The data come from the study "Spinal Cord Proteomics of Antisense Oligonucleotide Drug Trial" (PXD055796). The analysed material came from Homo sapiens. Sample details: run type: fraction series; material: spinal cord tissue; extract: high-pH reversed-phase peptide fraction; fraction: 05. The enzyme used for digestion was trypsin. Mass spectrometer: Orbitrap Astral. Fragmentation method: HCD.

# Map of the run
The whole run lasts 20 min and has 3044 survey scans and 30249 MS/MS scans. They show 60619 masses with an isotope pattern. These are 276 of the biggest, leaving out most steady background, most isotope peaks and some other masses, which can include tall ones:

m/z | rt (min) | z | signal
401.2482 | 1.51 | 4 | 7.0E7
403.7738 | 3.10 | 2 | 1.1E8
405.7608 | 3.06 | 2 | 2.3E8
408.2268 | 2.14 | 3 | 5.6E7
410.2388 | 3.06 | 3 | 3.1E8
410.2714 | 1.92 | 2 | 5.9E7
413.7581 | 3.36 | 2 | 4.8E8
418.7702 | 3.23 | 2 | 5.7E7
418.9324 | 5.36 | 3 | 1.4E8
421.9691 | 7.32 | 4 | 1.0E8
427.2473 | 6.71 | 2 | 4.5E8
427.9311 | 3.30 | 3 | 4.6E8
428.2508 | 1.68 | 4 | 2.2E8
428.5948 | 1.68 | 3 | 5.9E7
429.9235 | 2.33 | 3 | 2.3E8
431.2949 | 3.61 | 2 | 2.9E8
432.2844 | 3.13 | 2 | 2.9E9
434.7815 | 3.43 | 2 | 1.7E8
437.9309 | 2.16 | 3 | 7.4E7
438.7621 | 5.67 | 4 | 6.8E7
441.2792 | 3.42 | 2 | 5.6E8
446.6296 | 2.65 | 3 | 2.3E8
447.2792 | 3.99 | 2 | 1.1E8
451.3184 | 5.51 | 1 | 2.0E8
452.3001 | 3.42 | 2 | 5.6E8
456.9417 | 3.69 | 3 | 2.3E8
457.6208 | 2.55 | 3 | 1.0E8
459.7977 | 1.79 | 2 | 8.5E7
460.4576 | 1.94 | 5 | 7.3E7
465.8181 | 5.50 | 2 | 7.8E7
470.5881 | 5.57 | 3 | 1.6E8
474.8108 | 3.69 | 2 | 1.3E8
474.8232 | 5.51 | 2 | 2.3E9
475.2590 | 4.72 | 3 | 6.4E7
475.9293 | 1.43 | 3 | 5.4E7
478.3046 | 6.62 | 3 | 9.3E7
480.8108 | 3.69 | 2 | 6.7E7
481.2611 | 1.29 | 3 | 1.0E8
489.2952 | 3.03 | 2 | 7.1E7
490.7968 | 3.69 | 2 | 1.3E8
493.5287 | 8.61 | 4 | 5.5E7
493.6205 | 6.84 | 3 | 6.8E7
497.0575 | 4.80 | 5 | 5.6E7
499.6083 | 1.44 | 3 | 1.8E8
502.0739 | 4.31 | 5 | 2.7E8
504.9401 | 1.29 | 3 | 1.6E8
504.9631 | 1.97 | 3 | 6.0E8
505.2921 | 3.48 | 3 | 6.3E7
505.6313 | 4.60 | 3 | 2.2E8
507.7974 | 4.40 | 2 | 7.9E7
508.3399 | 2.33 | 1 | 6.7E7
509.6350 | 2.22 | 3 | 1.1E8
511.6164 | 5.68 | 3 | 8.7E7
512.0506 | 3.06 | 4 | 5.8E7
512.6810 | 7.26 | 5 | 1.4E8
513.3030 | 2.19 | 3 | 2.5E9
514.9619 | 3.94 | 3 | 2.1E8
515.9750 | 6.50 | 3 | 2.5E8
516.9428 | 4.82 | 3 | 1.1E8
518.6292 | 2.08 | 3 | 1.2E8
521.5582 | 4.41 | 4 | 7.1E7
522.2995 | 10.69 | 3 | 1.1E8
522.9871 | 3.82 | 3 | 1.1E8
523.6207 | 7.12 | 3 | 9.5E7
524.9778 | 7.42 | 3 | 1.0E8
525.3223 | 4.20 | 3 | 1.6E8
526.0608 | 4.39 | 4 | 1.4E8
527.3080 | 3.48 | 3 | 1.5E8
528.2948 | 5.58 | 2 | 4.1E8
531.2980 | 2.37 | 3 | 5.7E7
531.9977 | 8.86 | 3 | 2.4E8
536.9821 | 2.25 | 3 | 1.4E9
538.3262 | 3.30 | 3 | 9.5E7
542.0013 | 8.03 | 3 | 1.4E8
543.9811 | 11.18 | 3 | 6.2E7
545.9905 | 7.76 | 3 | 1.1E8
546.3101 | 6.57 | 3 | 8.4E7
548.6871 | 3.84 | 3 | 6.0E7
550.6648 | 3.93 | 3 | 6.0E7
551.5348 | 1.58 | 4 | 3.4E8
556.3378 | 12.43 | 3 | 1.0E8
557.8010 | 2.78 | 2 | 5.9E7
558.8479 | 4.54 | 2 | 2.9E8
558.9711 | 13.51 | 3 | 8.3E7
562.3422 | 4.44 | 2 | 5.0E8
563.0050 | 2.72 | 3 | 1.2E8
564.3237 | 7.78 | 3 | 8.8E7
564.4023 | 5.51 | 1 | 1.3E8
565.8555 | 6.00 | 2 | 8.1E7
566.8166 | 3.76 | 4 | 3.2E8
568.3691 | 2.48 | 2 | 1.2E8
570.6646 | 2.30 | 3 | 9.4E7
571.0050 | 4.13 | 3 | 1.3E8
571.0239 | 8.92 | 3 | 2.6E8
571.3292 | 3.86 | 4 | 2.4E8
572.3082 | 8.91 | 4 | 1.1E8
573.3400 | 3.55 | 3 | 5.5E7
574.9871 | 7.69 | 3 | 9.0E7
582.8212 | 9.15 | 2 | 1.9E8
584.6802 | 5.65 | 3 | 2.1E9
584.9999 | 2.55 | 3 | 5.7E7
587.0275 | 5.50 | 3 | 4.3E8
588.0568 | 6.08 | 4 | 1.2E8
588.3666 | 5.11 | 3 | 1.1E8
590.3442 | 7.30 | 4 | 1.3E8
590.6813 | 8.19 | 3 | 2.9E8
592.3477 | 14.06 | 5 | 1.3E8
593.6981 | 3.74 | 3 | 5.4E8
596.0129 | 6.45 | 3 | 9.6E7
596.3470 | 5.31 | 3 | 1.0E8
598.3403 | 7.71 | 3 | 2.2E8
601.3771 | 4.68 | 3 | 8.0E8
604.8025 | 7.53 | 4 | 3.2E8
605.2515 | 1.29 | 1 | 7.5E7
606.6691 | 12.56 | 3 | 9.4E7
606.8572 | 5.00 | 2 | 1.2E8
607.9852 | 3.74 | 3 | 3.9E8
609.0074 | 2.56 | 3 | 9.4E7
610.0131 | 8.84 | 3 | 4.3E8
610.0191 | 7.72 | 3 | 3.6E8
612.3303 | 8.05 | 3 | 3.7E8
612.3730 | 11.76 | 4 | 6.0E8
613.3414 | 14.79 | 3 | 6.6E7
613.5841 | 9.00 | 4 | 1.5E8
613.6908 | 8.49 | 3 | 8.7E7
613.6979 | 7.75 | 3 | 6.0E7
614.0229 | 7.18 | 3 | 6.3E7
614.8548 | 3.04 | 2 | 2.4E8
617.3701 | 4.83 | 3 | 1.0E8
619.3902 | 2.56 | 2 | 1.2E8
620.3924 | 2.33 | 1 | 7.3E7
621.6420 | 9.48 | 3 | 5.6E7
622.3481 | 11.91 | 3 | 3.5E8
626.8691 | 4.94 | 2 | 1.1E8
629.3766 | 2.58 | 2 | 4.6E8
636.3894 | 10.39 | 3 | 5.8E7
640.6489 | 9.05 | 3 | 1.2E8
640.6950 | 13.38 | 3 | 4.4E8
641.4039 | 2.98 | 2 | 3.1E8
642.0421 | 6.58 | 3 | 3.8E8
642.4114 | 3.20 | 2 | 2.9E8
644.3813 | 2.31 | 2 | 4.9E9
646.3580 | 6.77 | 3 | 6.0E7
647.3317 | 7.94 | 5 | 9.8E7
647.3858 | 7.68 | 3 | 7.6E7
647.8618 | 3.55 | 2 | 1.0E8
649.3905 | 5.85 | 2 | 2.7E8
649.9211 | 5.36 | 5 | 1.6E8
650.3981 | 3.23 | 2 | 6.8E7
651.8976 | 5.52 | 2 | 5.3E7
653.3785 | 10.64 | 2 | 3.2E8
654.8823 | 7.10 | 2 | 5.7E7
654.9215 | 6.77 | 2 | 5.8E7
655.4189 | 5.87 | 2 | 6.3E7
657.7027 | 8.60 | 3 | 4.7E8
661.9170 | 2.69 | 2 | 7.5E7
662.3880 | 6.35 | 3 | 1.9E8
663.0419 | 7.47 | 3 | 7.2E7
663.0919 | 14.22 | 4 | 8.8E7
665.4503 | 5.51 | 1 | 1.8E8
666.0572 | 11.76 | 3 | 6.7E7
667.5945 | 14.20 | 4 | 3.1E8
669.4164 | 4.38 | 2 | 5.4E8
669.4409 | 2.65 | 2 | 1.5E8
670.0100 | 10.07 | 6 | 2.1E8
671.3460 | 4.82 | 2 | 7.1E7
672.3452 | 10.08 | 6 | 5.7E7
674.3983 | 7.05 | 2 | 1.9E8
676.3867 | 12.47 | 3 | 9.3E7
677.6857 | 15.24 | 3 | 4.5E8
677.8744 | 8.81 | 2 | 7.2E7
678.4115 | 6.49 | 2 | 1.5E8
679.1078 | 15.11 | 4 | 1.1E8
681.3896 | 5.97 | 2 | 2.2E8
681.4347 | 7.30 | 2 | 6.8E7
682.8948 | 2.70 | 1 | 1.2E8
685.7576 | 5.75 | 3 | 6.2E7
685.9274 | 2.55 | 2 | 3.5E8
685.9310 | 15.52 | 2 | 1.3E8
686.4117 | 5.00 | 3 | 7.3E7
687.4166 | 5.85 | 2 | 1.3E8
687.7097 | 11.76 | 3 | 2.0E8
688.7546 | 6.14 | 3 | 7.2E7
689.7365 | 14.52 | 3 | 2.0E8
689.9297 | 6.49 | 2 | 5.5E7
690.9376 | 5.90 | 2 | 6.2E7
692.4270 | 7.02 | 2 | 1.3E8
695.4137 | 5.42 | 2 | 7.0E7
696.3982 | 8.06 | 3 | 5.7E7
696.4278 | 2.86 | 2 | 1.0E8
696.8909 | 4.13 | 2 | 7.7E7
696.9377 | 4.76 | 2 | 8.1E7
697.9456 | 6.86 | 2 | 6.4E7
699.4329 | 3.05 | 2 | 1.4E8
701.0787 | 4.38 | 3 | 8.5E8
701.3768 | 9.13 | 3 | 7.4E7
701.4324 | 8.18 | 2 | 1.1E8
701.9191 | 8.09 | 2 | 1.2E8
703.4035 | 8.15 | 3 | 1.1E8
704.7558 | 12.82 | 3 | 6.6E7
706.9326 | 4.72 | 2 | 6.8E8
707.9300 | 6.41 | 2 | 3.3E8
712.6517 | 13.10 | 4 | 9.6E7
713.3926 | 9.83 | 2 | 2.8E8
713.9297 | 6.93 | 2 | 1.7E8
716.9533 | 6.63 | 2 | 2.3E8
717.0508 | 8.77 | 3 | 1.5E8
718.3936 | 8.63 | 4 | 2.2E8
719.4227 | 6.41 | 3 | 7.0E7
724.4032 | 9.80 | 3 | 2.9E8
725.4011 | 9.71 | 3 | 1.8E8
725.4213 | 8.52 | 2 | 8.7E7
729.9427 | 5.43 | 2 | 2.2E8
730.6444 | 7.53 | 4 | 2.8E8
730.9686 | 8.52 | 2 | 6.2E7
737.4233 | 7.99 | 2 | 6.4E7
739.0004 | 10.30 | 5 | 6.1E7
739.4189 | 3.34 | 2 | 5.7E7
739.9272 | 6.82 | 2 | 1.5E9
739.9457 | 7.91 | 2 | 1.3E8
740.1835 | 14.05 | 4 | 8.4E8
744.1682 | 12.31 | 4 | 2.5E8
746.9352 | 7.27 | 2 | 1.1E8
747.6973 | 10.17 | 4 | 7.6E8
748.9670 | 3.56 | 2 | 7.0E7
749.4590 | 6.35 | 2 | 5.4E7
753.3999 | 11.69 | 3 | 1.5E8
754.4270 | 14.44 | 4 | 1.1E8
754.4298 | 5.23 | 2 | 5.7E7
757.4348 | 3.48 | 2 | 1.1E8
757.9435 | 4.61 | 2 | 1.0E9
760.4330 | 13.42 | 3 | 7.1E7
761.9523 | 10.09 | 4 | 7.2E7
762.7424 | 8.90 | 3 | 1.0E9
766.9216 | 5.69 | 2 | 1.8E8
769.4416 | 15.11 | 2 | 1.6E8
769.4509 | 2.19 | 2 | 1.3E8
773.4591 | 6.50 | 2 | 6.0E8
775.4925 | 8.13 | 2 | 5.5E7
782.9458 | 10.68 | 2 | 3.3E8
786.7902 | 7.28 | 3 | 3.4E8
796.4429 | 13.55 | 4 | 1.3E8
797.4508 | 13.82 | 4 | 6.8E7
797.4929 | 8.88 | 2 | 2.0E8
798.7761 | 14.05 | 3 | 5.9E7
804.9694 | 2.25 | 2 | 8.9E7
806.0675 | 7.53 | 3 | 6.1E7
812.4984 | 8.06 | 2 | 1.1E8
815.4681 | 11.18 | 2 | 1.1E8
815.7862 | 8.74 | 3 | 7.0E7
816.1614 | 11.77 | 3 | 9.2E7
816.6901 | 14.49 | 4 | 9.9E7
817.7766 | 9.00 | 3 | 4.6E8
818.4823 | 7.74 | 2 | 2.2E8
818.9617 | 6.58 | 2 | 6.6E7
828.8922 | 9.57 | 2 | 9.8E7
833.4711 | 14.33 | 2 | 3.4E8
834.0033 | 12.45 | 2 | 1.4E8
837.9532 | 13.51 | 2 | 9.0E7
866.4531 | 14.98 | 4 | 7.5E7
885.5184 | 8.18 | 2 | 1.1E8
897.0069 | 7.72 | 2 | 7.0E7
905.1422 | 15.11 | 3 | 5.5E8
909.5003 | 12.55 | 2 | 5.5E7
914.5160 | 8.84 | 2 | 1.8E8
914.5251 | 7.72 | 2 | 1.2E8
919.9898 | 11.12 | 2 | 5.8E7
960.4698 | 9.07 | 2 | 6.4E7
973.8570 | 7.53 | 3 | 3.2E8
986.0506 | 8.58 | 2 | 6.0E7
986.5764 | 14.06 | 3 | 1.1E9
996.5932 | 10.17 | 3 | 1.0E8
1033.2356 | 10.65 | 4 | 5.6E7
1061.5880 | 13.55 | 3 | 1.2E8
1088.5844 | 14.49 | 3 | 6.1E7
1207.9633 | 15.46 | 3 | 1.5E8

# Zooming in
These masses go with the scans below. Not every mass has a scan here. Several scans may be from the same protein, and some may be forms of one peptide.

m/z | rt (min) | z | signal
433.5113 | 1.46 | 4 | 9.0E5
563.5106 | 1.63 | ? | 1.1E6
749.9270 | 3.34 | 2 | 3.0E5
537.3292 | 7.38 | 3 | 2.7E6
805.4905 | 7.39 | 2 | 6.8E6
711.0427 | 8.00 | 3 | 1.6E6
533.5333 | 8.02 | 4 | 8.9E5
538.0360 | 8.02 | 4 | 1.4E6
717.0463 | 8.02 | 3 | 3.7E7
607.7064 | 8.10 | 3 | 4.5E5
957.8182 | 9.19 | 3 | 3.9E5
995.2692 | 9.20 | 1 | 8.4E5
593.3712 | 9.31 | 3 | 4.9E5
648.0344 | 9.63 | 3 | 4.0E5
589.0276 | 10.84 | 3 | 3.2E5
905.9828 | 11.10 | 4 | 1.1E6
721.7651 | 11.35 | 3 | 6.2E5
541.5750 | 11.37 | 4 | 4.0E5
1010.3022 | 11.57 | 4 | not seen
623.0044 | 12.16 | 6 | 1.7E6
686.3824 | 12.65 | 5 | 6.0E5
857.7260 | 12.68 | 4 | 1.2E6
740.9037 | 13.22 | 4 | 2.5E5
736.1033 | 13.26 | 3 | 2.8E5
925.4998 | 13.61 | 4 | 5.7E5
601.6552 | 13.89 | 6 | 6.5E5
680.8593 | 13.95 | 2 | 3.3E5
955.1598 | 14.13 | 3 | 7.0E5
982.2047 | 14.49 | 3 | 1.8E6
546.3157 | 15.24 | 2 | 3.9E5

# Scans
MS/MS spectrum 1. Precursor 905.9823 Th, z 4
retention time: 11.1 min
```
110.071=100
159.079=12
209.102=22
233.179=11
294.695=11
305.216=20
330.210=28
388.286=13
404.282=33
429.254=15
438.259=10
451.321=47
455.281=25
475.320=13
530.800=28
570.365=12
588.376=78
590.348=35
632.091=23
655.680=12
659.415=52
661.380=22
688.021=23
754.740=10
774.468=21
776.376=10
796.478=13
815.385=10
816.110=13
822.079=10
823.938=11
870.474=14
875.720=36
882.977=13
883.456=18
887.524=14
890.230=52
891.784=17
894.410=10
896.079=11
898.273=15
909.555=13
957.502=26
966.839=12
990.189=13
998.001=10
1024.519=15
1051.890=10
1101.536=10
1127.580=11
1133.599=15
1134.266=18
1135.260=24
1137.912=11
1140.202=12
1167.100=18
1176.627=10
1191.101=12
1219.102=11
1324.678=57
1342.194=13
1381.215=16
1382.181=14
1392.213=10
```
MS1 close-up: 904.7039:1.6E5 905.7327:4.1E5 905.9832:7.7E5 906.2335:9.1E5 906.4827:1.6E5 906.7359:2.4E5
Peak assignments: y1 (451.321), y2 (588.376), y2^2 (294.695), y3 (659.415), y3^2 (330.210), y4 (796.478), y5 (909.555), y5^2 (455.281), y18^2 (1127.580), b1 (404.282), b2 (475.320), b3 (590.348), b4 (661.380), b5 (774.468), y2-H2O (570.365), H immonium (110.071), tag ion (305.216)
Likeliest peptide: [TMTpro]-VADALTNAVAHVDDM[Oxidation]PNALSALSDLHAHK[TMTpro] - 0.90
Source protein: Hemoglobin subunit alpha (HBA1, P69905) (or a close relative)

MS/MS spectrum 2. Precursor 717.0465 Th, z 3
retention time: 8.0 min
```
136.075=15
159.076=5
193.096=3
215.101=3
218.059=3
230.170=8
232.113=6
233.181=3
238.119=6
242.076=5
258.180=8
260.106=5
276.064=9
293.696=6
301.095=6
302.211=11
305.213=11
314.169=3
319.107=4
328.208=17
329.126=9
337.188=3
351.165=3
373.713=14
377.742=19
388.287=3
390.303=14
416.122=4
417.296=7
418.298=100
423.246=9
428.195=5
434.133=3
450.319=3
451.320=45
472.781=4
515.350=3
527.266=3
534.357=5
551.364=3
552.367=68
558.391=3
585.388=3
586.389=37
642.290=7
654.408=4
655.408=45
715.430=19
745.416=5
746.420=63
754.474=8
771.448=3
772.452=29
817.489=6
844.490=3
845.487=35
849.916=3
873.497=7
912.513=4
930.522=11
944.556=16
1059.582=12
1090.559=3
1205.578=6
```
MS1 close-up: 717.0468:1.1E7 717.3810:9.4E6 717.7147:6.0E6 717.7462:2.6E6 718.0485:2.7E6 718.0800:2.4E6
Peak assignments: y1 (451.320), y2 (552.367), y3 (715.430), y4 (772.452), y5 (873.497), y6 (930.522), y7 (1090.559), y8 (1205.578), b1 (418.298), b2 (515.350), b3 (586.389), b4 (746.420), b5 (845.487), b6 (944.556), b7 (1059.582), y2-H2O (534.357), y6-H2O (912.513), a1 (390.303), a3 (558.391), a5 (817.489), GT internal (159.076), VD internal (215.101), C[Carbamidomethyl]G internal (218.059), C[Carbamidomethyl]V-CO internal (232.113), C[Carbamidomethyl]V internal (260.106), DC[Carbamidomethyl] internal (276.064), C[Carbamidomethyl]GT-H2O internal (301.095), VVD internal (314.169), C[Carbamidomethyl]GT internal (319.107), PAC[Carbamidomethyl] internal (329.126), PAC[Carbamidomethyl]V internal (428.195), DC[Carbamidomethyl]GT internal (434.133), PAC[Carbamidomethyl]VV internal (527.266), PAC[Carbamidomethyl]VVD internal (642.290), Y immonium (136.075), tag ion (305.213)
Likeliest peptide: [TMTpro]-LPAC[Carbamidomethyl]VVDC[Carbamidomethyl]GTGYTK[TMTpro] - 0.99
Source protein: Actin-related protein 3 (ACTR3, P61158)

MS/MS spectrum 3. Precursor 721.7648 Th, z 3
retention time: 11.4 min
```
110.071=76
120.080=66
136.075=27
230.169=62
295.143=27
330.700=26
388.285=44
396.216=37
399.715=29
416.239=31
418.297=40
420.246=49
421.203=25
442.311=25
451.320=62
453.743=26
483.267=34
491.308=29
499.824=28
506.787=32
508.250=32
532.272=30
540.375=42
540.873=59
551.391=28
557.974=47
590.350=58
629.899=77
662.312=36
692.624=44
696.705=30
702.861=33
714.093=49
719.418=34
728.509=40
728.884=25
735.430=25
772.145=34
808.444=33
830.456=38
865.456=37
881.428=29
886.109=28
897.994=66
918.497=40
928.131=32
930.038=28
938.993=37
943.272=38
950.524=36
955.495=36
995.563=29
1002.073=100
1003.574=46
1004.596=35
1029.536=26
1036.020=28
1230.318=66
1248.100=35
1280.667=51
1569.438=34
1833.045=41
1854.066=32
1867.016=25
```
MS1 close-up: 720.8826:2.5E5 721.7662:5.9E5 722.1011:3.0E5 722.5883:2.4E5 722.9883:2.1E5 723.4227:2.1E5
Peak assignments: y1 (451.320), y2^2 (442.311), y3^2 (499.824), y5^2 (629.899), b1 (420.246), b3 (590.350), b9 (1280.667), y3-NH3^2 (491.308), F immonium (120.080)
Likeliest peptide: [TMTpro]-DGIISDIFDK[TMTpro]K[TMTpro] - 0.99
Source protein: Interferon-induced, double-stranded RNA-activated protein kinase (EIF2AK2, P19525)

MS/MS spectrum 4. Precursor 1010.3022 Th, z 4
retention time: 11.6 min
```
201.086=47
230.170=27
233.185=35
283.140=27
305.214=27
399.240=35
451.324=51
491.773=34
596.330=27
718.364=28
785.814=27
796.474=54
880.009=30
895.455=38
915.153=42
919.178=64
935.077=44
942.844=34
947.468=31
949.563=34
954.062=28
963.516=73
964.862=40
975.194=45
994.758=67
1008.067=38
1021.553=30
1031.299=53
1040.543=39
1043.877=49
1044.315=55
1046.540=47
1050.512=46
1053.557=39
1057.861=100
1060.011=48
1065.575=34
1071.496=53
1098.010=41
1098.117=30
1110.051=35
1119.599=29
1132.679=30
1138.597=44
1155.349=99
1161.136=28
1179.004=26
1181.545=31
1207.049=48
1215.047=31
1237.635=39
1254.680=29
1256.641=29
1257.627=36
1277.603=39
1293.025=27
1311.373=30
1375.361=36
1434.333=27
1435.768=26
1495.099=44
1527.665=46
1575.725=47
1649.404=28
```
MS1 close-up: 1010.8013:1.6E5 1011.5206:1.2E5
Peak assignments: none
Likeliest peptide: unidentified

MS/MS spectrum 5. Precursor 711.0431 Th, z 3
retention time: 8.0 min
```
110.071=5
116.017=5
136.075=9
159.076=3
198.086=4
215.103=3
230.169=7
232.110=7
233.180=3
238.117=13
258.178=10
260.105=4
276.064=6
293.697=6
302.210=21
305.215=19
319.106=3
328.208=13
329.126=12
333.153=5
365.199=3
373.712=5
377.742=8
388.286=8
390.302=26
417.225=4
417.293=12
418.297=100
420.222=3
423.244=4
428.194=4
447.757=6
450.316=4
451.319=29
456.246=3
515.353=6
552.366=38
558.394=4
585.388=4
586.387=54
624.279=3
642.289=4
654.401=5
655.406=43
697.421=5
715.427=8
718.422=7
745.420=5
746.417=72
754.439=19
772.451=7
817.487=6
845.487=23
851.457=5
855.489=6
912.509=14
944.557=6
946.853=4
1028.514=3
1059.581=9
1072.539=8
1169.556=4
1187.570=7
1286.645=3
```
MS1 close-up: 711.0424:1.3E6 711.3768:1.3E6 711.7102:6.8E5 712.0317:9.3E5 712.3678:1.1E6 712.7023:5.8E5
Relative to scan 2, the neutral mass is about 18.01 Da lighter. Shared peaks include that scan's b4, b5, b6, b7, y1, y2, y3 and y4. Moved by the same mass: that scan's y5 to 855.489, y6 to 912.509, y7 to 1072.539, y8 to 1187.570.
Peak assignments: y1 (451.319), y2 (552.366), y3 (715.427), y4 (772.451), y5 (855.489), y6 (912.509), y7 (1072.539), y8 (1187.570), y9 (1286.645), b1 (418.297), b2 (515.353), b3 (586.387), b4 (746.417), b5 (845.487), b6 (944.557), b7 (1059.581), y3-H2O (697.421), y4-H2O (754.439), y6-H2O^2 (447.757), y8-H2O (1169.556), a1 (390.302), a3 (558.394), a4 (718.422), a5 (817.487), GT[Dehydrated]G internal (198.086), VD internal (215.103), C[Carbamidomethyl]V-CO internal (232.110), C[Carbamidomethyl]V internal (260.105), DC[Carbamidomethyl] internal (276.064), PAC[Carbamidomethyl] internal (329.126), PAC[Carbamidomethyl]V internal (428.194), PAC[Carbamidomethyl]VVD internal (642.289), Y immonium (136.075), tag ion (305.215)
Likeliest peptide: [TMTpro]-LPAC[Carbamidomethyl]VVDC[Carbamidomethyl]GT[Dehydrated]GYTK[TMTpro] - 0.85; or none of these - 0.15
Source protein: Actin-related protein 3 (ACTR3, P61158)

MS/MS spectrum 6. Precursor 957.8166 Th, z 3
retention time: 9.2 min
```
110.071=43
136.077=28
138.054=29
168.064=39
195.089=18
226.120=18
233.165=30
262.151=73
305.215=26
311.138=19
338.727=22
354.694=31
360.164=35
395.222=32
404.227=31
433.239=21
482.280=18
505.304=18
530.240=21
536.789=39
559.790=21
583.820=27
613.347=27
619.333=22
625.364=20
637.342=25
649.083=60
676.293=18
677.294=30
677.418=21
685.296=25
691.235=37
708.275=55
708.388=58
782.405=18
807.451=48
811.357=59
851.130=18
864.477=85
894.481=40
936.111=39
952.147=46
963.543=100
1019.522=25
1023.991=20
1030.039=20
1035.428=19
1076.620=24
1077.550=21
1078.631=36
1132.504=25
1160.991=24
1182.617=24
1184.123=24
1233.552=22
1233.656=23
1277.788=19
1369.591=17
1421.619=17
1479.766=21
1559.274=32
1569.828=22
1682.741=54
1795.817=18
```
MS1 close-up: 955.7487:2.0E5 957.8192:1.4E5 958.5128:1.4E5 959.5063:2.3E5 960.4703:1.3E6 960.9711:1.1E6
Peak assignments: y2 (262.151), y6 (708.275), y11 (1369.591), y11^2 (685.296), b4 (637.342), b5 (708.388), b6 (807.451), b7 (864.477), b8 (963.543), b9 (1076.620), y6-NH3 (691.235), y11-H2O^2 (676.293), y18-NH3^2 (1023.991), b4-H2O (619.333), H immonium (110.071), Y immonium (136.077), tag ion (305.215)
Likeliest peptide: [TMTpro]-SGSTAVGVLISPQHTYFINC[Carbamidomethyl]GDSR picked at isotope +1 - 0.85; or none of these - 0.15
Source protein: Protein phosphatase 1A (PPM1A, P35813)

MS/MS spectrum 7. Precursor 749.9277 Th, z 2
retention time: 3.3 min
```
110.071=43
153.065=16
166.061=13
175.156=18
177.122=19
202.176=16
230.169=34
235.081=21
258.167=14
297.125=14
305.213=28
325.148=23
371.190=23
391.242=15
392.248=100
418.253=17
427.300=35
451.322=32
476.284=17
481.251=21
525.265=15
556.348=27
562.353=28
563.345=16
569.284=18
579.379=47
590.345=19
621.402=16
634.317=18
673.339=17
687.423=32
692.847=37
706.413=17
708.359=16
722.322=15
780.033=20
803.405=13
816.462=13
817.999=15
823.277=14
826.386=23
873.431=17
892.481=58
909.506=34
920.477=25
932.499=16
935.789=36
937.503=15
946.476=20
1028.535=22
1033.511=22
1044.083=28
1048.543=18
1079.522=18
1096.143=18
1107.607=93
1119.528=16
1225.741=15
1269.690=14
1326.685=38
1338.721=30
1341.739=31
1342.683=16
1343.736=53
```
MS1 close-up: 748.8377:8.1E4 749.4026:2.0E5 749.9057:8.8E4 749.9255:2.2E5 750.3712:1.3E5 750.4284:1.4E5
Peak assignments: y1 (451.322), y2 (579.379), y5 (909.506), y7 (1107.607), b1 (392.248), b3 (590.345), b6 (920.477), b7 (1048.543), y5-NH3 (892.481), a3 (562.353), tag ion (305.213)
Likeliest peptide: [TMTpro]-SPTGSWQK[TMTpro] - 0.85; or none of these - 0.15
Source protein: Prostaglandin F2 receptor negative regulator (PTGFRN, Q9P2B2)

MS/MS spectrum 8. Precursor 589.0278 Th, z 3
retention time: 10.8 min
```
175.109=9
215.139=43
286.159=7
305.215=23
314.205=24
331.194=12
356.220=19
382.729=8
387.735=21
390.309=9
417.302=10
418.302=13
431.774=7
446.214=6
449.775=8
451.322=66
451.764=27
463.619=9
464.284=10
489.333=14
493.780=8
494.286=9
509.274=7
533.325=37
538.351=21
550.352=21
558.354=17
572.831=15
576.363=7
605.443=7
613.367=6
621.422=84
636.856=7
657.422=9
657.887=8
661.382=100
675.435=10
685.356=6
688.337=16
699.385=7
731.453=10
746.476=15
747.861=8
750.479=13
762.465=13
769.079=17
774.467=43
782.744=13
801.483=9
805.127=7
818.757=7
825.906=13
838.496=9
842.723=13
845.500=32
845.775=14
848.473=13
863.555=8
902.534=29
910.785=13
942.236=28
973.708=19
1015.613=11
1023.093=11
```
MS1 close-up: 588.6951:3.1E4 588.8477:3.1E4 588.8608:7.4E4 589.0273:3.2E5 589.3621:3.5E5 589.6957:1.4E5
Peak assignments: y1 (451.322), y3 (621.422), y4 (750.479), y5 (863.555), b1 (418.302), b2 (533.325), b3 (661.382), b4 (774.467), b5 (902.534), b6 (1015.613), a1 (390.309), a4 (746.476), tag ion (305.215)
Likeliest peptide: [TMTpro]-LDQLQLEGLK[TMTpro] - 0.99
Source protein: Calcium-independent phospholipase A2-gamma (PNPLA8, Q9NP80)

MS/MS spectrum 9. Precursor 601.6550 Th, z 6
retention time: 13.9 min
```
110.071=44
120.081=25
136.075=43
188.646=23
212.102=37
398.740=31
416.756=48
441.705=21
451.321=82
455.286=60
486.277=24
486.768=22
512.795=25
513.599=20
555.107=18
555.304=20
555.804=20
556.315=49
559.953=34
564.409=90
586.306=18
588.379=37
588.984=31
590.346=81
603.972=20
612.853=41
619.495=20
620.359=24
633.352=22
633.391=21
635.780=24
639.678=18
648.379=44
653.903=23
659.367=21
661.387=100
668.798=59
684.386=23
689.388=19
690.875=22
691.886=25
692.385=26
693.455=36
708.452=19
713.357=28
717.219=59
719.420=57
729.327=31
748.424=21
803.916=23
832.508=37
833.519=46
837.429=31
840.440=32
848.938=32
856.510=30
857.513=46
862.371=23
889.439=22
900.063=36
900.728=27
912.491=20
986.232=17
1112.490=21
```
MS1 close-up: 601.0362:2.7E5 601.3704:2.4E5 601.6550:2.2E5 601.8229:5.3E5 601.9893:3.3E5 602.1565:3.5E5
Against scan 1, this peptide measures about 16.01 Da lighter. Shared peaks include scan 1's b3, b4, y1, y2 and y5^2.
Peak assignments: y1 (451.321), y2 (588.379), y4^2 (398.740), y5^2 (455.286), y6^2 (512.795), y7^2 (556.315), y8^2 (612.853), y9^2 (648.379), y10^2 (691.886), y11^2 (748.424), b3 (590.346), b4 (661.387), b11^2 (684.386), b14^2 (848.938), b6-H2O (857.513), b14-NH3^2 (840.440), a4 (633.391), H immonium (110.071), y10^2+i (692.385)
Likeliest peptide: [TMTpro]-VADALTNAVAHVDDMPNALSALSDLHAHK[TMTpro] - 0.99
Source protein: Hemoglobin subunit alpha (HBA1, P69905) (or a close relative)

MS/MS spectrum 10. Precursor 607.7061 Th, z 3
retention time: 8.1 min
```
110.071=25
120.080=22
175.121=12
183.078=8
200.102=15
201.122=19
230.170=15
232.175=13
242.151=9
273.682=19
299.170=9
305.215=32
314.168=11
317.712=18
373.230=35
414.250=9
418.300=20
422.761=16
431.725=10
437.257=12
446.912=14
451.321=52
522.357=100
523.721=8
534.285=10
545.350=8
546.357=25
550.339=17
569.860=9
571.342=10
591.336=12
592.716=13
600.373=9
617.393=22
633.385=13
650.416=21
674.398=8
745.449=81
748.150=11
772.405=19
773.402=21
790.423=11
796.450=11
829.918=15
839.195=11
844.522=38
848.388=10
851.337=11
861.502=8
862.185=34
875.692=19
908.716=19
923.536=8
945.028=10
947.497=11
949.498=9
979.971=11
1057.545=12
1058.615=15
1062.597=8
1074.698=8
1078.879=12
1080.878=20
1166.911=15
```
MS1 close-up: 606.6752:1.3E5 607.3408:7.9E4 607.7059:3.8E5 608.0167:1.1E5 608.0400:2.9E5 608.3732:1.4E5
Peak assignments: y1 (451.321), y2 (522.357), y3 (650.416), b1 (418.300), b2 (546.357), b3 (617.393), b4 (745.449), b5 (844.522), b7 (1058.615), y3-NH3 (633.385), y5-NH3 (861.502), b3-NH3 (600.373), AQV internal (299.170), VVD internal (314.168), tag ion (305.215)
Likeliest peptide: [TMTpro]-LQAQVVDLQAK[TMTpro] - 0.99
Source protein: FYVE and coiled-coil domain-containing protein 1 (FYCO1, Q9BQS8)

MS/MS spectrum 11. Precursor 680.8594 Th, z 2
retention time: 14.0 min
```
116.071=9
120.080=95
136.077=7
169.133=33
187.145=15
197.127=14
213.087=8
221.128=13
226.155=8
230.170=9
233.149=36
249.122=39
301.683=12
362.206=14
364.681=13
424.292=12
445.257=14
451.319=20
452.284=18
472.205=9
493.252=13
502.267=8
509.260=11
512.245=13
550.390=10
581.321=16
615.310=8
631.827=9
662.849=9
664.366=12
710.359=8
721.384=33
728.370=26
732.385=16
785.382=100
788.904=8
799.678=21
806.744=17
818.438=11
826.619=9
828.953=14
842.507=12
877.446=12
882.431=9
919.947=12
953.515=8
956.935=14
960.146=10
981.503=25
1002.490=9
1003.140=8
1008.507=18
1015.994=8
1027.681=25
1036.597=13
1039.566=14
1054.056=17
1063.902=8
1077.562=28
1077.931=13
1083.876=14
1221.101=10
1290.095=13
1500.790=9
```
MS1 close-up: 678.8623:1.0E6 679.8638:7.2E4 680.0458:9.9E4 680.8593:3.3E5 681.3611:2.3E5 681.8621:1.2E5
Peak assignments: y2 (233.149), b1 (452.284), b2 (581.321), b3 (728.370), b4 (785.382), b5 (882.431), b6 (981.503), y3-H2O (362.206), b3-CH4SO (664.366), b3-H2O (710.359), b4-CH4SO (721.384), b5-CH4SO (818.438), a1 (424.292), F immonium (120.080)
Likeliest peptide: [TMTpro]-FEM[Oxidation]GPVFTL - 0.99
Source protein: Cytochrome c oxidase subunit 2 (MT-CO2, P00403)

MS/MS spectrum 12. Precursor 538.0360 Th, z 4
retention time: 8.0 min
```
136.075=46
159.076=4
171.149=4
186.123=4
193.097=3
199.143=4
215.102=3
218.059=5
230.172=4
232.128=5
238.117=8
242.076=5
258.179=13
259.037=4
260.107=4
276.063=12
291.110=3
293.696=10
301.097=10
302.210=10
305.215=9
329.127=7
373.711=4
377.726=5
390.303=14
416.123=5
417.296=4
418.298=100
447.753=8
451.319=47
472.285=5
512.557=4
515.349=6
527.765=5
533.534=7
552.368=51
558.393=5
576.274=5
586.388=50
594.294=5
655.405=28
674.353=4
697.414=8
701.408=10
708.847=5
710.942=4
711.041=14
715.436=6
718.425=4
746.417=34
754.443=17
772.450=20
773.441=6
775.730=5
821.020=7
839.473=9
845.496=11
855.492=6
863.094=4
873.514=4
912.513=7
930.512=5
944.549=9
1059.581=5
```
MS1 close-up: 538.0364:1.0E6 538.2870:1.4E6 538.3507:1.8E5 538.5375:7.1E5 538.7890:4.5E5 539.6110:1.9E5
Same neutral mass as scan 2, at another charge and at about the same time. Shared peaks include that scan's b6, b7, y1, y2, y3, y4, y5 and y6.
Peak assignments: y1 (451.319), y2 (552.368), y3 (715.436), y4 (772.450), y5 (873.514), y6 (930.512), b1 (418.298), b2 (515.349), b3 (586.388), b4 (746.417), b5 (845.496), b6 (944.549), b7 (1059.581), y3-H2O (697.414), y4-H2O (754.443), y4-H2O^2 (377.726), y5-H2O (855.492), y6-H2O (912.513), y8-H2O^2 (594.294), a1 (390.303), a3 (558.393), a4 (718.425), prec-H2O^4 (533.534), GT internal (159.076), VV-CO internal (171.149), VV internal (199.143), VD internal (215.102), C[Carbamidomethyl]G internal (218.059), C[Carbamidomethyl]V internal (260.107), DC[Carbamidomethyl] internal (276.063), PAC[Carbamidomethyl] internal (329.127), Y immonium (136.075), tag ion (305.215)
Likeliest peptide: [TMTpro]-LPAC[Carbamidomethyl]VVDC[Carbamidomethyl]GTGYTK[TMTpro] - 0.99
Source protein: Actin-related protein 3 (ACTR3, P61158)

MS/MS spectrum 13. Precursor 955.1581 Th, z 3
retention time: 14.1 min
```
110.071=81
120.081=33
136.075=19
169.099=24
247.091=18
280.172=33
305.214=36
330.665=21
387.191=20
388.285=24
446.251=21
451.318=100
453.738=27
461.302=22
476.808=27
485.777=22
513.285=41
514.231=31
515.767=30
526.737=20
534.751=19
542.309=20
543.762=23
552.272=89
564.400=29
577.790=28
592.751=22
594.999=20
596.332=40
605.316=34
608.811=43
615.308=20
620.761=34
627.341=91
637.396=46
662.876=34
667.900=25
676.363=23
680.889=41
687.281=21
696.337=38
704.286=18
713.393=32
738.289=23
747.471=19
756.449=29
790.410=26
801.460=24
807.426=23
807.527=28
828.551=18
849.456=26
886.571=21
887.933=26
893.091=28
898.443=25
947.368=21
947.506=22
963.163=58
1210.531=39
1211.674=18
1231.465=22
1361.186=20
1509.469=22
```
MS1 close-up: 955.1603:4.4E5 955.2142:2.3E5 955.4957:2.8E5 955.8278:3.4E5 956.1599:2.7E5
Peak assignments: y1 (451.318), y2 (637.396), b4 (605.316), b5 (676.363), b6 (790.410), F immonium (120.081), Y immonium (136.075), tag ion (305.214)
Likeliest peptide: [TMTpro]-GDGAANQGQIFEAYNMAALWK[TMTpro] - 0.75; or none of these - 0.25
Source protein: Pyruvate dehydrogenase E1 component subunit alpha, somatic form, mitochondrial (PDHA1, P08559), if the peptide is right

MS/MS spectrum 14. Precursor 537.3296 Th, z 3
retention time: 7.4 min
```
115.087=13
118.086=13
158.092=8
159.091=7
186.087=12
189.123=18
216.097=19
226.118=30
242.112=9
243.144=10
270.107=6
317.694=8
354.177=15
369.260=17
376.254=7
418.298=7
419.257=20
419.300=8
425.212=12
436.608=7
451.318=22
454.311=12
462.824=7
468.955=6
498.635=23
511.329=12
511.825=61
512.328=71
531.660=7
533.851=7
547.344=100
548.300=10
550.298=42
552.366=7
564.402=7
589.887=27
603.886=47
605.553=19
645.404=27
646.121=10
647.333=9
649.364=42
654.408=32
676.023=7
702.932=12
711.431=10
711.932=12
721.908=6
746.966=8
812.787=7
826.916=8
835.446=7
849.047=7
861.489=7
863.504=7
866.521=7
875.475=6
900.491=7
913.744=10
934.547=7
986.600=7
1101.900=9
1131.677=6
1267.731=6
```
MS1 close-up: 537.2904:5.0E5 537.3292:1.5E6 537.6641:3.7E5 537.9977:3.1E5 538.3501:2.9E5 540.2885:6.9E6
Peak assignments: y1 (118.086), y2 (189.123), b1^2 (369.260), b3^2 (454.311), b4^2 (511.825), b5^2 (547.344), b6^2 (603.886), b7^2 (654.408), b8^2 (711.431), b7-H2O^2 (645.404), b4^2+i (512.328), b8^2+i (711.932)
Likeliest peptide: [TMTpro]-K[TMTpro]VADALTNAV - 0.99
Source protein: Hemoglobin subunit alpha (HBA1, P69905) (or a close relative)

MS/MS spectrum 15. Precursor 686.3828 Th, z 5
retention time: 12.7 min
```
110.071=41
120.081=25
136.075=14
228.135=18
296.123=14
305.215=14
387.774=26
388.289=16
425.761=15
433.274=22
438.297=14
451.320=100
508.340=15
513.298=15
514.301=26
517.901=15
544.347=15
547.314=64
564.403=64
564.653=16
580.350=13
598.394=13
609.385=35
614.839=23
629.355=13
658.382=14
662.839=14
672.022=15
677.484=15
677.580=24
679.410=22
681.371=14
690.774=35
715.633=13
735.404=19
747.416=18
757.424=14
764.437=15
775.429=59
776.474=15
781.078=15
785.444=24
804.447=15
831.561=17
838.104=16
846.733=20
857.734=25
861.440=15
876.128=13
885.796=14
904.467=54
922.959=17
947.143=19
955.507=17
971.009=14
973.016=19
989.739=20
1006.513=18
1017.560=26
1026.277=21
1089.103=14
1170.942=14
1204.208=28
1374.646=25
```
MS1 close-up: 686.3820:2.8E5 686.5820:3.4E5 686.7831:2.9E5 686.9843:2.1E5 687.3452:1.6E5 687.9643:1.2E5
Peak assignments: y1 (451.320), y2 (564.403), y3 (677.484), y4^2 (387.774), y5^2 (438.297), y7^2 (544.347), y18^3 (785.444), y19^3 (804.447), b1 (433.274), b2 (547.314), b4 (775.429), b5 (904.467), b6 (1017.560), b18^3 (781.078), b23^3 (955.507), b4-H2O (757.424), NL internal (228.135), H immonium (110.071), F immonium (120.081), Y immonium (136.075), tag ion (305.215)
Likeliest peptide: [TMTpro]-QNLDELGIGTYHNIAFIHPDTPIIK[TMTpro] - 0.99
Source protein: 5'-AMP-activated protein kinase subunit gamma-2 (PRKAG2, Q9UGJ0)

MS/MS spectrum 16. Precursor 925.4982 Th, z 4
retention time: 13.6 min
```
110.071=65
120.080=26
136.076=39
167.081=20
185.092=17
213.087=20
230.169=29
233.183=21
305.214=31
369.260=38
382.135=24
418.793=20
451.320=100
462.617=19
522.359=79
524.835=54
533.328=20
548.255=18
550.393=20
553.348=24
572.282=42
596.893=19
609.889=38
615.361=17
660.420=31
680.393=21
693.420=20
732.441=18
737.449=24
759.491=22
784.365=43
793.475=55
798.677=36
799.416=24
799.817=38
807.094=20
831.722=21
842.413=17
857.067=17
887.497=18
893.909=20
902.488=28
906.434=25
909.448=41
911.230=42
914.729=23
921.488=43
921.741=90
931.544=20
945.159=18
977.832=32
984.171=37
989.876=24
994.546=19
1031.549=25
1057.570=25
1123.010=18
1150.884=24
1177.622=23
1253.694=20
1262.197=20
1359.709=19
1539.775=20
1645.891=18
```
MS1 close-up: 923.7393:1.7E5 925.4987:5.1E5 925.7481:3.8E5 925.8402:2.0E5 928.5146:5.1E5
Peak assignments: y1 (451.320), y2 (522.359), y6 (994.546), b2 (533.328), b3 (680.393), b4 (793.475), b23^3 (945.159), HED internal (382.135), H immonium (110.071), F immonium (120.080), tag ion (305.214)
Likeliest peptide: [TMTpro]-VEFLLLEGATGFRPSGC[Carbamidomethyl]ITTIHEDEVAK[TMTpro] picked at isotope +1 - 0.90
Source protein: Protein KIBRA (WWC1, Q8IX03)

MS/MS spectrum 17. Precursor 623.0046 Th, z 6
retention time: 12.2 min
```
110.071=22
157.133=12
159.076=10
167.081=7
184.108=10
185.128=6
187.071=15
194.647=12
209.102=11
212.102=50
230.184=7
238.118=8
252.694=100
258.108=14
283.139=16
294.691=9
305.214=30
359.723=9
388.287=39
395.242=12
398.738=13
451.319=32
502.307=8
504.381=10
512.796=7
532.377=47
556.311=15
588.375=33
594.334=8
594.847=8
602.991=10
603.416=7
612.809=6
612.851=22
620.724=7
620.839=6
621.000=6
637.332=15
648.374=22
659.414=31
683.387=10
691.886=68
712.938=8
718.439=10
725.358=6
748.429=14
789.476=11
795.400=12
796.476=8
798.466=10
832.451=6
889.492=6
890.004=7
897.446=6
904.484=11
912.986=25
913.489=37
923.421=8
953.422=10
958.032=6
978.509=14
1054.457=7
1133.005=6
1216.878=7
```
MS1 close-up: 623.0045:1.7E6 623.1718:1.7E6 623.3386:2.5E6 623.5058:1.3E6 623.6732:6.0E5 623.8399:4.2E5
Relative to scan 9, this peptide measures about 128.10 Da heavier. The peaks in common include scan 9's y1, y2, y4^2, y6^2, y7^2, y8^2, y9^2 and y10^2. Moved by the same mass, divided by the ion's charge: that scan's b3 to 718.439 (b4 here), b4 to 789.476 (b5 here), b11^2 to 748.429 (b12^2 here), b14^2 to 912.986 (b15^2 here).
Peak assignments: y1 (451.319), y2 (588.375), y2^2 (294.691), y3 (659.414), y4 (796.476), y4^2 (398.738), y6^2 (512.796), y7^2 (556.311), y8^2 (612.851), y9^2 (648.374), y10^2 (691.886), y14^2 (889.492), b2 (532.377), b3 (603.416), b4 (718.439), b4^2 (359.723), b5 (789.476), b5^2 (395.242), b7^2 (502.307), b9^2 (594.847), b12^2 (748.429), b15^2 (912.986), b16^2 (978.509), y13-NH3^2 (832.451), b15-NH3^2 (904.484), a2 (504.381), AL-CO internal (157.133), SA internal (159.076), PN-CO internal (184.108), AL internal (185.128), AD internal (187.071), AH internal (209.102), PN internal (212.102), ADA internal (258.108), PNA internal (283.139), H immonium (110.071), tag ion (305.214), b15^2+i (913.489)
Likeliest peptide: K[TMTpro]VADALTNAVAHVDDMPNALSALSDLHAHK[TMTpro] - 0.95
Source protein: Hemoglobin subunit alpha (HBA1, P69905) (or a close relative)

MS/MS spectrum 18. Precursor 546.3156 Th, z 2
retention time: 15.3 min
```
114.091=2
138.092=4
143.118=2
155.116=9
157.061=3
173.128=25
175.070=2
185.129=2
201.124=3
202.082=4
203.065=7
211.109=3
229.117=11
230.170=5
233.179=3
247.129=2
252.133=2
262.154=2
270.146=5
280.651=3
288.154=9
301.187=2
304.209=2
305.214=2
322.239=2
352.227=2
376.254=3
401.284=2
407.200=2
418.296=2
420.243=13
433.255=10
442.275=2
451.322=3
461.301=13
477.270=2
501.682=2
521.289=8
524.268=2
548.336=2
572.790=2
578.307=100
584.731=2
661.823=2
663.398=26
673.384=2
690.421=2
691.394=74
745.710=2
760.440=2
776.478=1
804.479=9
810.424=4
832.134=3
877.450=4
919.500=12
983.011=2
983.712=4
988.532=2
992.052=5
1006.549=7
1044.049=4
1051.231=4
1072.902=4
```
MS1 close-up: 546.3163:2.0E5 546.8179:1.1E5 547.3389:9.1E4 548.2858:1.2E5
Peak assignments: none
Likeliest peptide: unassigned

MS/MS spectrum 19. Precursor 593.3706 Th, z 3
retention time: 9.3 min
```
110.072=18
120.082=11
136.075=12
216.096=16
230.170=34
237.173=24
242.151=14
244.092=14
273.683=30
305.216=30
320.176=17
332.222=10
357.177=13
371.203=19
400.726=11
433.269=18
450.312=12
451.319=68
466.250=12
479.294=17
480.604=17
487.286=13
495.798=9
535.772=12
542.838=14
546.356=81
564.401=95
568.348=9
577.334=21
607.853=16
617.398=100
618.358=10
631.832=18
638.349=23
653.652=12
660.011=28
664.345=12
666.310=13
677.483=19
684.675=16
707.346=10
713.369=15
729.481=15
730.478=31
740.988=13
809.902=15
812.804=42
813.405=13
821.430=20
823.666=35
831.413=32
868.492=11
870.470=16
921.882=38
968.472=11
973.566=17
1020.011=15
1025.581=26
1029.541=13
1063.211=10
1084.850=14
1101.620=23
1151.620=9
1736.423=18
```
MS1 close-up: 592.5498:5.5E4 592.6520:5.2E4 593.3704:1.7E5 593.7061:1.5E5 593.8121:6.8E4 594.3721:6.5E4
Peak assignments: y1 (451.319), y2 (564.401), y3 (677.483), b1 (433.269), b2 (546.356), b3 (617.398), b4 (730.478), b6 (973.566), b7 (1101.620), LQD internal (357.177), tag ion (305.216)
Likeliest peptide: [TMTpro]-QIALQDQLLK[TMTpro] - 0.99
Source protein: Thyroid receptor-interacting protein 11 (TRIP11, Q15643)

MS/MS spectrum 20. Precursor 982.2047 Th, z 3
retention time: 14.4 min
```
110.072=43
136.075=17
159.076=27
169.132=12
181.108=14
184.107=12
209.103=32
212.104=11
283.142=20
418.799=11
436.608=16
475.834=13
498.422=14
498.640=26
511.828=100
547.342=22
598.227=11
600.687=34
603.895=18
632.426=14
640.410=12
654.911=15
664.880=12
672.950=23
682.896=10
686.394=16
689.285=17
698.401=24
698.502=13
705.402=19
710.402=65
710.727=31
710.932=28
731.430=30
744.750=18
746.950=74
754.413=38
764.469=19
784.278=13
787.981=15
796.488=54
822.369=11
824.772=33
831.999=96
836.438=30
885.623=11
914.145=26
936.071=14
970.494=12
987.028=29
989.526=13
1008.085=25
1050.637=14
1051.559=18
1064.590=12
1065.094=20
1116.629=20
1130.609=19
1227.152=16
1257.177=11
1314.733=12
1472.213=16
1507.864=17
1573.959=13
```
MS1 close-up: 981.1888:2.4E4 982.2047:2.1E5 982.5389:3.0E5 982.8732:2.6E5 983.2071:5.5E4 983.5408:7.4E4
Compared with scan 14, the neutral mass is about 1334.63 Da heavier. Shared peaks include scan 14's b4^2, b5^2 and b6^2.
Peak assignments: b2^2 (418.799), b4^2 (511.828), b5^2 (547.342), b6^2 (603.895), b9^2 (746.950), b10^2 (796.488), b11^2 (831.999), b15^2 (1065.094), b16^2 (1130.609), b10-H2O (1573.959), b10-NH3^2 (787.981), b18-H2O^2 (1227.152), PNA internal (283.142), H immonium (110.072)
Likeliest peptide: [TMTpro]-K[TMTpro]VADALTNAVAHVDDMPNALSAL - 0.60; or none of these - 0.40
Source protein: Hemoglobin subunit alpha (HBA1, P69905) (or a close relative), if the peptide is right

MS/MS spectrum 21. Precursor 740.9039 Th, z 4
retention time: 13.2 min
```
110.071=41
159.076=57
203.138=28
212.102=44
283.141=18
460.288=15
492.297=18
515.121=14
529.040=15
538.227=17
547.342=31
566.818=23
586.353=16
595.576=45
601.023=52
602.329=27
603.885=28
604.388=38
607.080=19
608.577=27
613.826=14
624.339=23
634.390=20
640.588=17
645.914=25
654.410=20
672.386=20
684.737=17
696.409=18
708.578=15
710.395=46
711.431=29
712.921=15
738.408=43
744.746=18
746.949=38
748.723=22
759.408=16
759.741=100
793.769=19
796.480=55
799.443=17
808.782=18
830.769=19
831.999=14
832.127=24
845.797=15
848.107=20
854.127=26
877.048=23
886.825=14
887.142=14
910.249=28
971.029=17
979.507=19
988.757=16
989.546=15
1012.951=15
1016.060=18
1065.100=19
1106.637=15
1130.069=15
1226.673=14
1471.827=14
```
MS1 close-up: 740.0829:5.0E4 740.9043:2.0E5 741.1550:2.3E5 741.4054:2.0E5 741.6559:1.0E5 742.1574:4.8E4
Compared with scan 14, the neutral mass is about 1350.62 Da heavier. Recurring here: scan 14's b5^2, b6^2, b7^2 and b8^2.
Peak assignments: y2 (203.138), b5^2 (547.342), b6^2 (603.885), b7^2 (654.410), b8^2 (711.431), b9^2 (746.949), b10^2 (796.480), b11^2 (831.999), b15^2 (1065.100), b15^3 (710.395), b16^3 (759.408), PNA internal (283.141), H immonium (110.071), b6^2+i (604.388)
Likeliest peptide: [TMTpro]-K[TMTpro]VADALTNAVAHVDDM[Oxidation]PNALSAL - 0.80; or [TMTpro]-K[TMTpro]VADALTNAVAHVDDMP[Oxidation]NALSAL - 0.10
Localization is not certain.
Source protein: Hemoglobin subunit alpha (HBA1, P69905) (or a close relative)

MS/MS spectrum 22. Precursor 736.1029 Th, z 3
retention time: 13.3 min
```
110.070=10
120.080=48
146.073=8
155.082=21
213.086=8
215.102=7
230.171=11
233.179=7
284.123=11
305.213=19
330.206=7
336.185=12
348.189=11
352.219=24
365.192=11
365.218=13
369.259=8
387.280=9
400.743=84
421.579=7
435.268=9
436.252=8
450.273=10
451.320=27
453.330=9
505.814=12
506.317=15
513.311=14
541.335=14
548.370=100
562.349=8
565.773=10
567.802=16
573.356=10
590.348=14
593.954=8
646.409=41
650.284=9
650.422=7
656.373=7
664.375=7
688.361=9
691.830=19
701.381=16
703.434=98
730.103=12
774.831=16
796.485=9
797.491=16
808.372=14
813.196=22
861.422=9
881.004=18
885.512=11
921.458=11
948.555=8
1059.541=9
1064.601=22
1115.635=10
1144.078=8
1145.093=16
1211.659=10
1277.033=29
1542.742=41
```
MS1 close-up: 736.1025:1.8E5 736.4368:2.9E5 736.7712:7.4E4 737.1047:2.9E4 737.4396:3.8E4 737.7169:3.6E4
Peak assignments: y1 (451.320), y2 (548.370), y4 (796.485), b3 (646.409), b4 (703.434), prec-H2O^3 (730.103), TVF internal (348.189), GPPL internal (365.218), F immonium (120.080), tag ion (305.213)
Likeliest peptide: [TMTpro]-ELVGPPLAETVFTPK[TMTpro] - 0.90
Source protein: E3 SUMO-protein ligase RanBP2 (RANBP2, P49792)

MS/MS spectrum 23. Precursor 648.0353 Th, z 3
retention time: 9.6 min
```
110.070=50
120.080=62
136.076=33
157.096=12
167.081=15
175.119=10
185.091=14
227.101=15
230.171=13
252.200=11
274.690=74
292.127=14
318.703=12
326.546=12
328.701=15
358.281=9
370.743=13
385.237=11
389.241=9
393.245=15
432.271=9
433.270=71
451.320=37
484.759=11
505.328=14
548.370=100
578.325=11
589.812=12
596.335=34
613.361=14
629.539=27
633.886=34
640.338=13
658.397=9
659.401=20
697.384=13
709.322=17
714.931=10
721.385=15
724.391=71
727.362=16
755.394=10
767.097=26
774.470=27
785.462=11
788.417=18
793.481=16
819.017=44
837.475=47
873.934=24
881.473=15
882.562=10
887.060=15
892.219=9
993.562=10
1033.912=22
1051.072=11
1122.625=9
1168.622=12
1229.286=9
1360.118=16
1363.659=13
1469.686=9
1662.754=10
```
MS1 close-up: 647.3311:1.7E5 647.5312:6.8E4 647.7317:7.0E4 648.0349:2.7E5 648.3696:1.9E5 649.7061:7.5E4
Peak assignments: y1 (451.320), y2 (548.370), y2^2 (274.690), y4 (774.470), b1 (433.270), b2 (596.335), b3 (724.391), b4 (837.475), b7 (1168.622), y3-H2O (659.401), b2-H2O (578.325), PS-CO internal (157.096), PS-H2O internal (167.081), PS internal (185.091), PE internal (227.101), YQ internal (292.127), F immonium (120.080), Y immonium (136.076)
Likeliest peptide: [TMTpro]-QYQLPSFPEPK[TMTpro] - 0.99
Source protein: Sialic acid-binding Ig-like lectin 10 (SIGLEC10, Q96LC7)

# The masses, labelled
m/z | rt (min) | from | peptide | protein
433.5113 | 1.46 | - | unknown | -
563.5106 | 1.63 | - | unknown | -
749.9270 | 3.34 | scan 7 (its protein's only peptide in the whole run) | [TMTpro]-SPTGSWQK[TMTpro] | PTGFRN (rests on one peptide)
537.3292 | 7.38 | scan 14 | [TMTpro]-K[TMTpro]VADALTNAV | HBA1 (or a close relative)
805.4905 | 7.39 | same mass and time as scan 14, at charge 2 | [TMTpro]-K[TMTpro]VADALTNAV | HBA1 (or a close relative)
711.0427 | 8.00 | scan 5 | [TMTpro]-LPAC[Carbamidomethyl]VVDC[Carbamidomethyl]GT[Dehydrated]GYTK[TMTpro] | ACTR3
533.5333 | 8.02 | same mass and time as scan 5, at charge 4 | [TMTpro]-LPAC[Carbamidomethyl]VVDC[Carbamidomethyl]GT[Dehydrated]GYTK[TMTpro] | ACTR3
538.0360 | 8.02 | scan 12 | [TMTpro]-LPAC[Carbamidomethyl]VVDC[Carbamidomethyl]GTGYTK[TMTpro] | ACTR3
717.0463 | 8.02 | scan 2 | [TMTpro]-LPAC[Carbamidomethyl]VVDC[Carbamidomethyl]GTGYTK[TMTpro] | ACTR3
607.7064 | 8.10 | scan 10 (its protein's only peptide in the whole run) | [TMTpro]-LQAQVVDLQAK[TMTpro] | FYCO1 (rests on one peptide)
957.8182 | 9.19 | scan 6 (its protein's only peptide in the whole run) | [TMTpro]-SGSTAVGVLISPQHTYFINC[Carbamidomethyl]GDSR picked at isotope +1 | PPM1A (rests on one peptide)
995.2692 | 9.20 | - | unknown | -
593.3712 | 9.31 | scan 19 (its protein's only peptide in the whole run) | [TMTpro]-QIALQDQLLK[TMTpro] | TRIP11 (rests on one peptide)
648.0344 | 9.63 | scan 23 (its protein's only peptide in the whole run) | [TMTpro]-QYQLPSFPEPK[TMTpro] | SIGLEC10 (rests on one peptide)
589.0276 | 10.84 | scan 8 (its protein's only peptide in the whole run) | [TMTpro]-LDQLQLEGLK[TMTpro] | PNPLA8 (rests on one peptide)
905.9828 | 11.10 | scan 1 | [TMTpro]-VADALTNAVAHVDDM[Oxidation]PNALSALSDLHAHK[TMTpro] | HBA1 (or a close relative)
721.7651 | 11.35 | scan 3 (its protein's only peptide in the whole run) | [TMTpro]-DGIISDIFDK[TMTpro]K[TMTpro] | EIF2AK2 (rests on one peptide)
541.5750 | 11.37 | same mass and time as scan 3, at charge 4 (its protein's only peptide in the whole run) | [TMTpro]-DGIISDIFDK[TMTpro]K[TMTpro] | EIF2AK2 (rests on one peptide)
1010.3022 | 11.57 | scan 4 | unknown | -
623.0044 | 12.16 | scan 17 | K[TMTpro]VADALTNAVAHVDDMPNALSALSDLHAHK[TMTpro] | HBA1 (or a close relative)
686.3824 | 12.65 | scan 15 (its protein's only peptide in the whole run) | [TMTpro]-QNLDELGIGTYHNIAFIHPDTPIIK[TMTpro] | PRKAG2 (rests on one peptide)
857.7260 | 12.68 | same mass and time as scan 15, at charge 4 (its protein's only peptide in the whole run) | [TMTpro]-QNLDELGIGTYHNIAFIHPDTPIIK[TMTpro] | PRKAG2 (rests on one peptide)
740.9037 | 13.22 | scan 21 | [TMTpro]-K[TMTpro]VADALTNAVAHVDDM[Oxidation]PNALSAL (site uncertain) | HBA1 (or a close relative)
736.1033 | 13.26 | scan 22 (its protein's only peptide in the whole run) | [TMTpro]-ELVGPPLAETVFTPK[TMTpro] | RANBP2 (rests on one peptide)
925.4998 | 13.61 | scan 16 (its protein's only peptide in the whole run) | [TMTpro]-VEFLLLEGATGFRPSGC[Carbamidomethyl]ITTIHEDEVAK[TMTpro] picked at isotope +1 | WWC1 (rests on one peptide)
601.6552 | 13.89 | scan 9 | [TMTpro]-VADALTNAVAHVDDMPNALSALSDLHAHK[TMTpro] | HBA1 (or a close relative)
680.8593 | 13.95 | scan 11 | [TMTpro]-FEM[Oxidation]GPVFTL | MT-CO2
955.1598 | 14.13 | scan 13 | [TMTpro]-GDGAANQGQIFEAYNMAALWK[TMTpro] (uncertain) | PDHA1, if the peptide is right
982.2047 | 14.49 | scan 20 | [TMTpro]-K[TMTpro]VADALTNAVAHVDDMPNALSAL (uncertain) | HBA1 (or a close relative), if the peptide is right
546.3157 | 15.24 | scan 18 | unknown | -

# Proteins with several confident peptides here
- Scans 1, 9, 14, 17 and 21: 4 peptides of Hemoglobin subunit alpha (HBA1, P69905). These scans cover residues 62-91 of its 142 residues. Scan 20 may belong here too.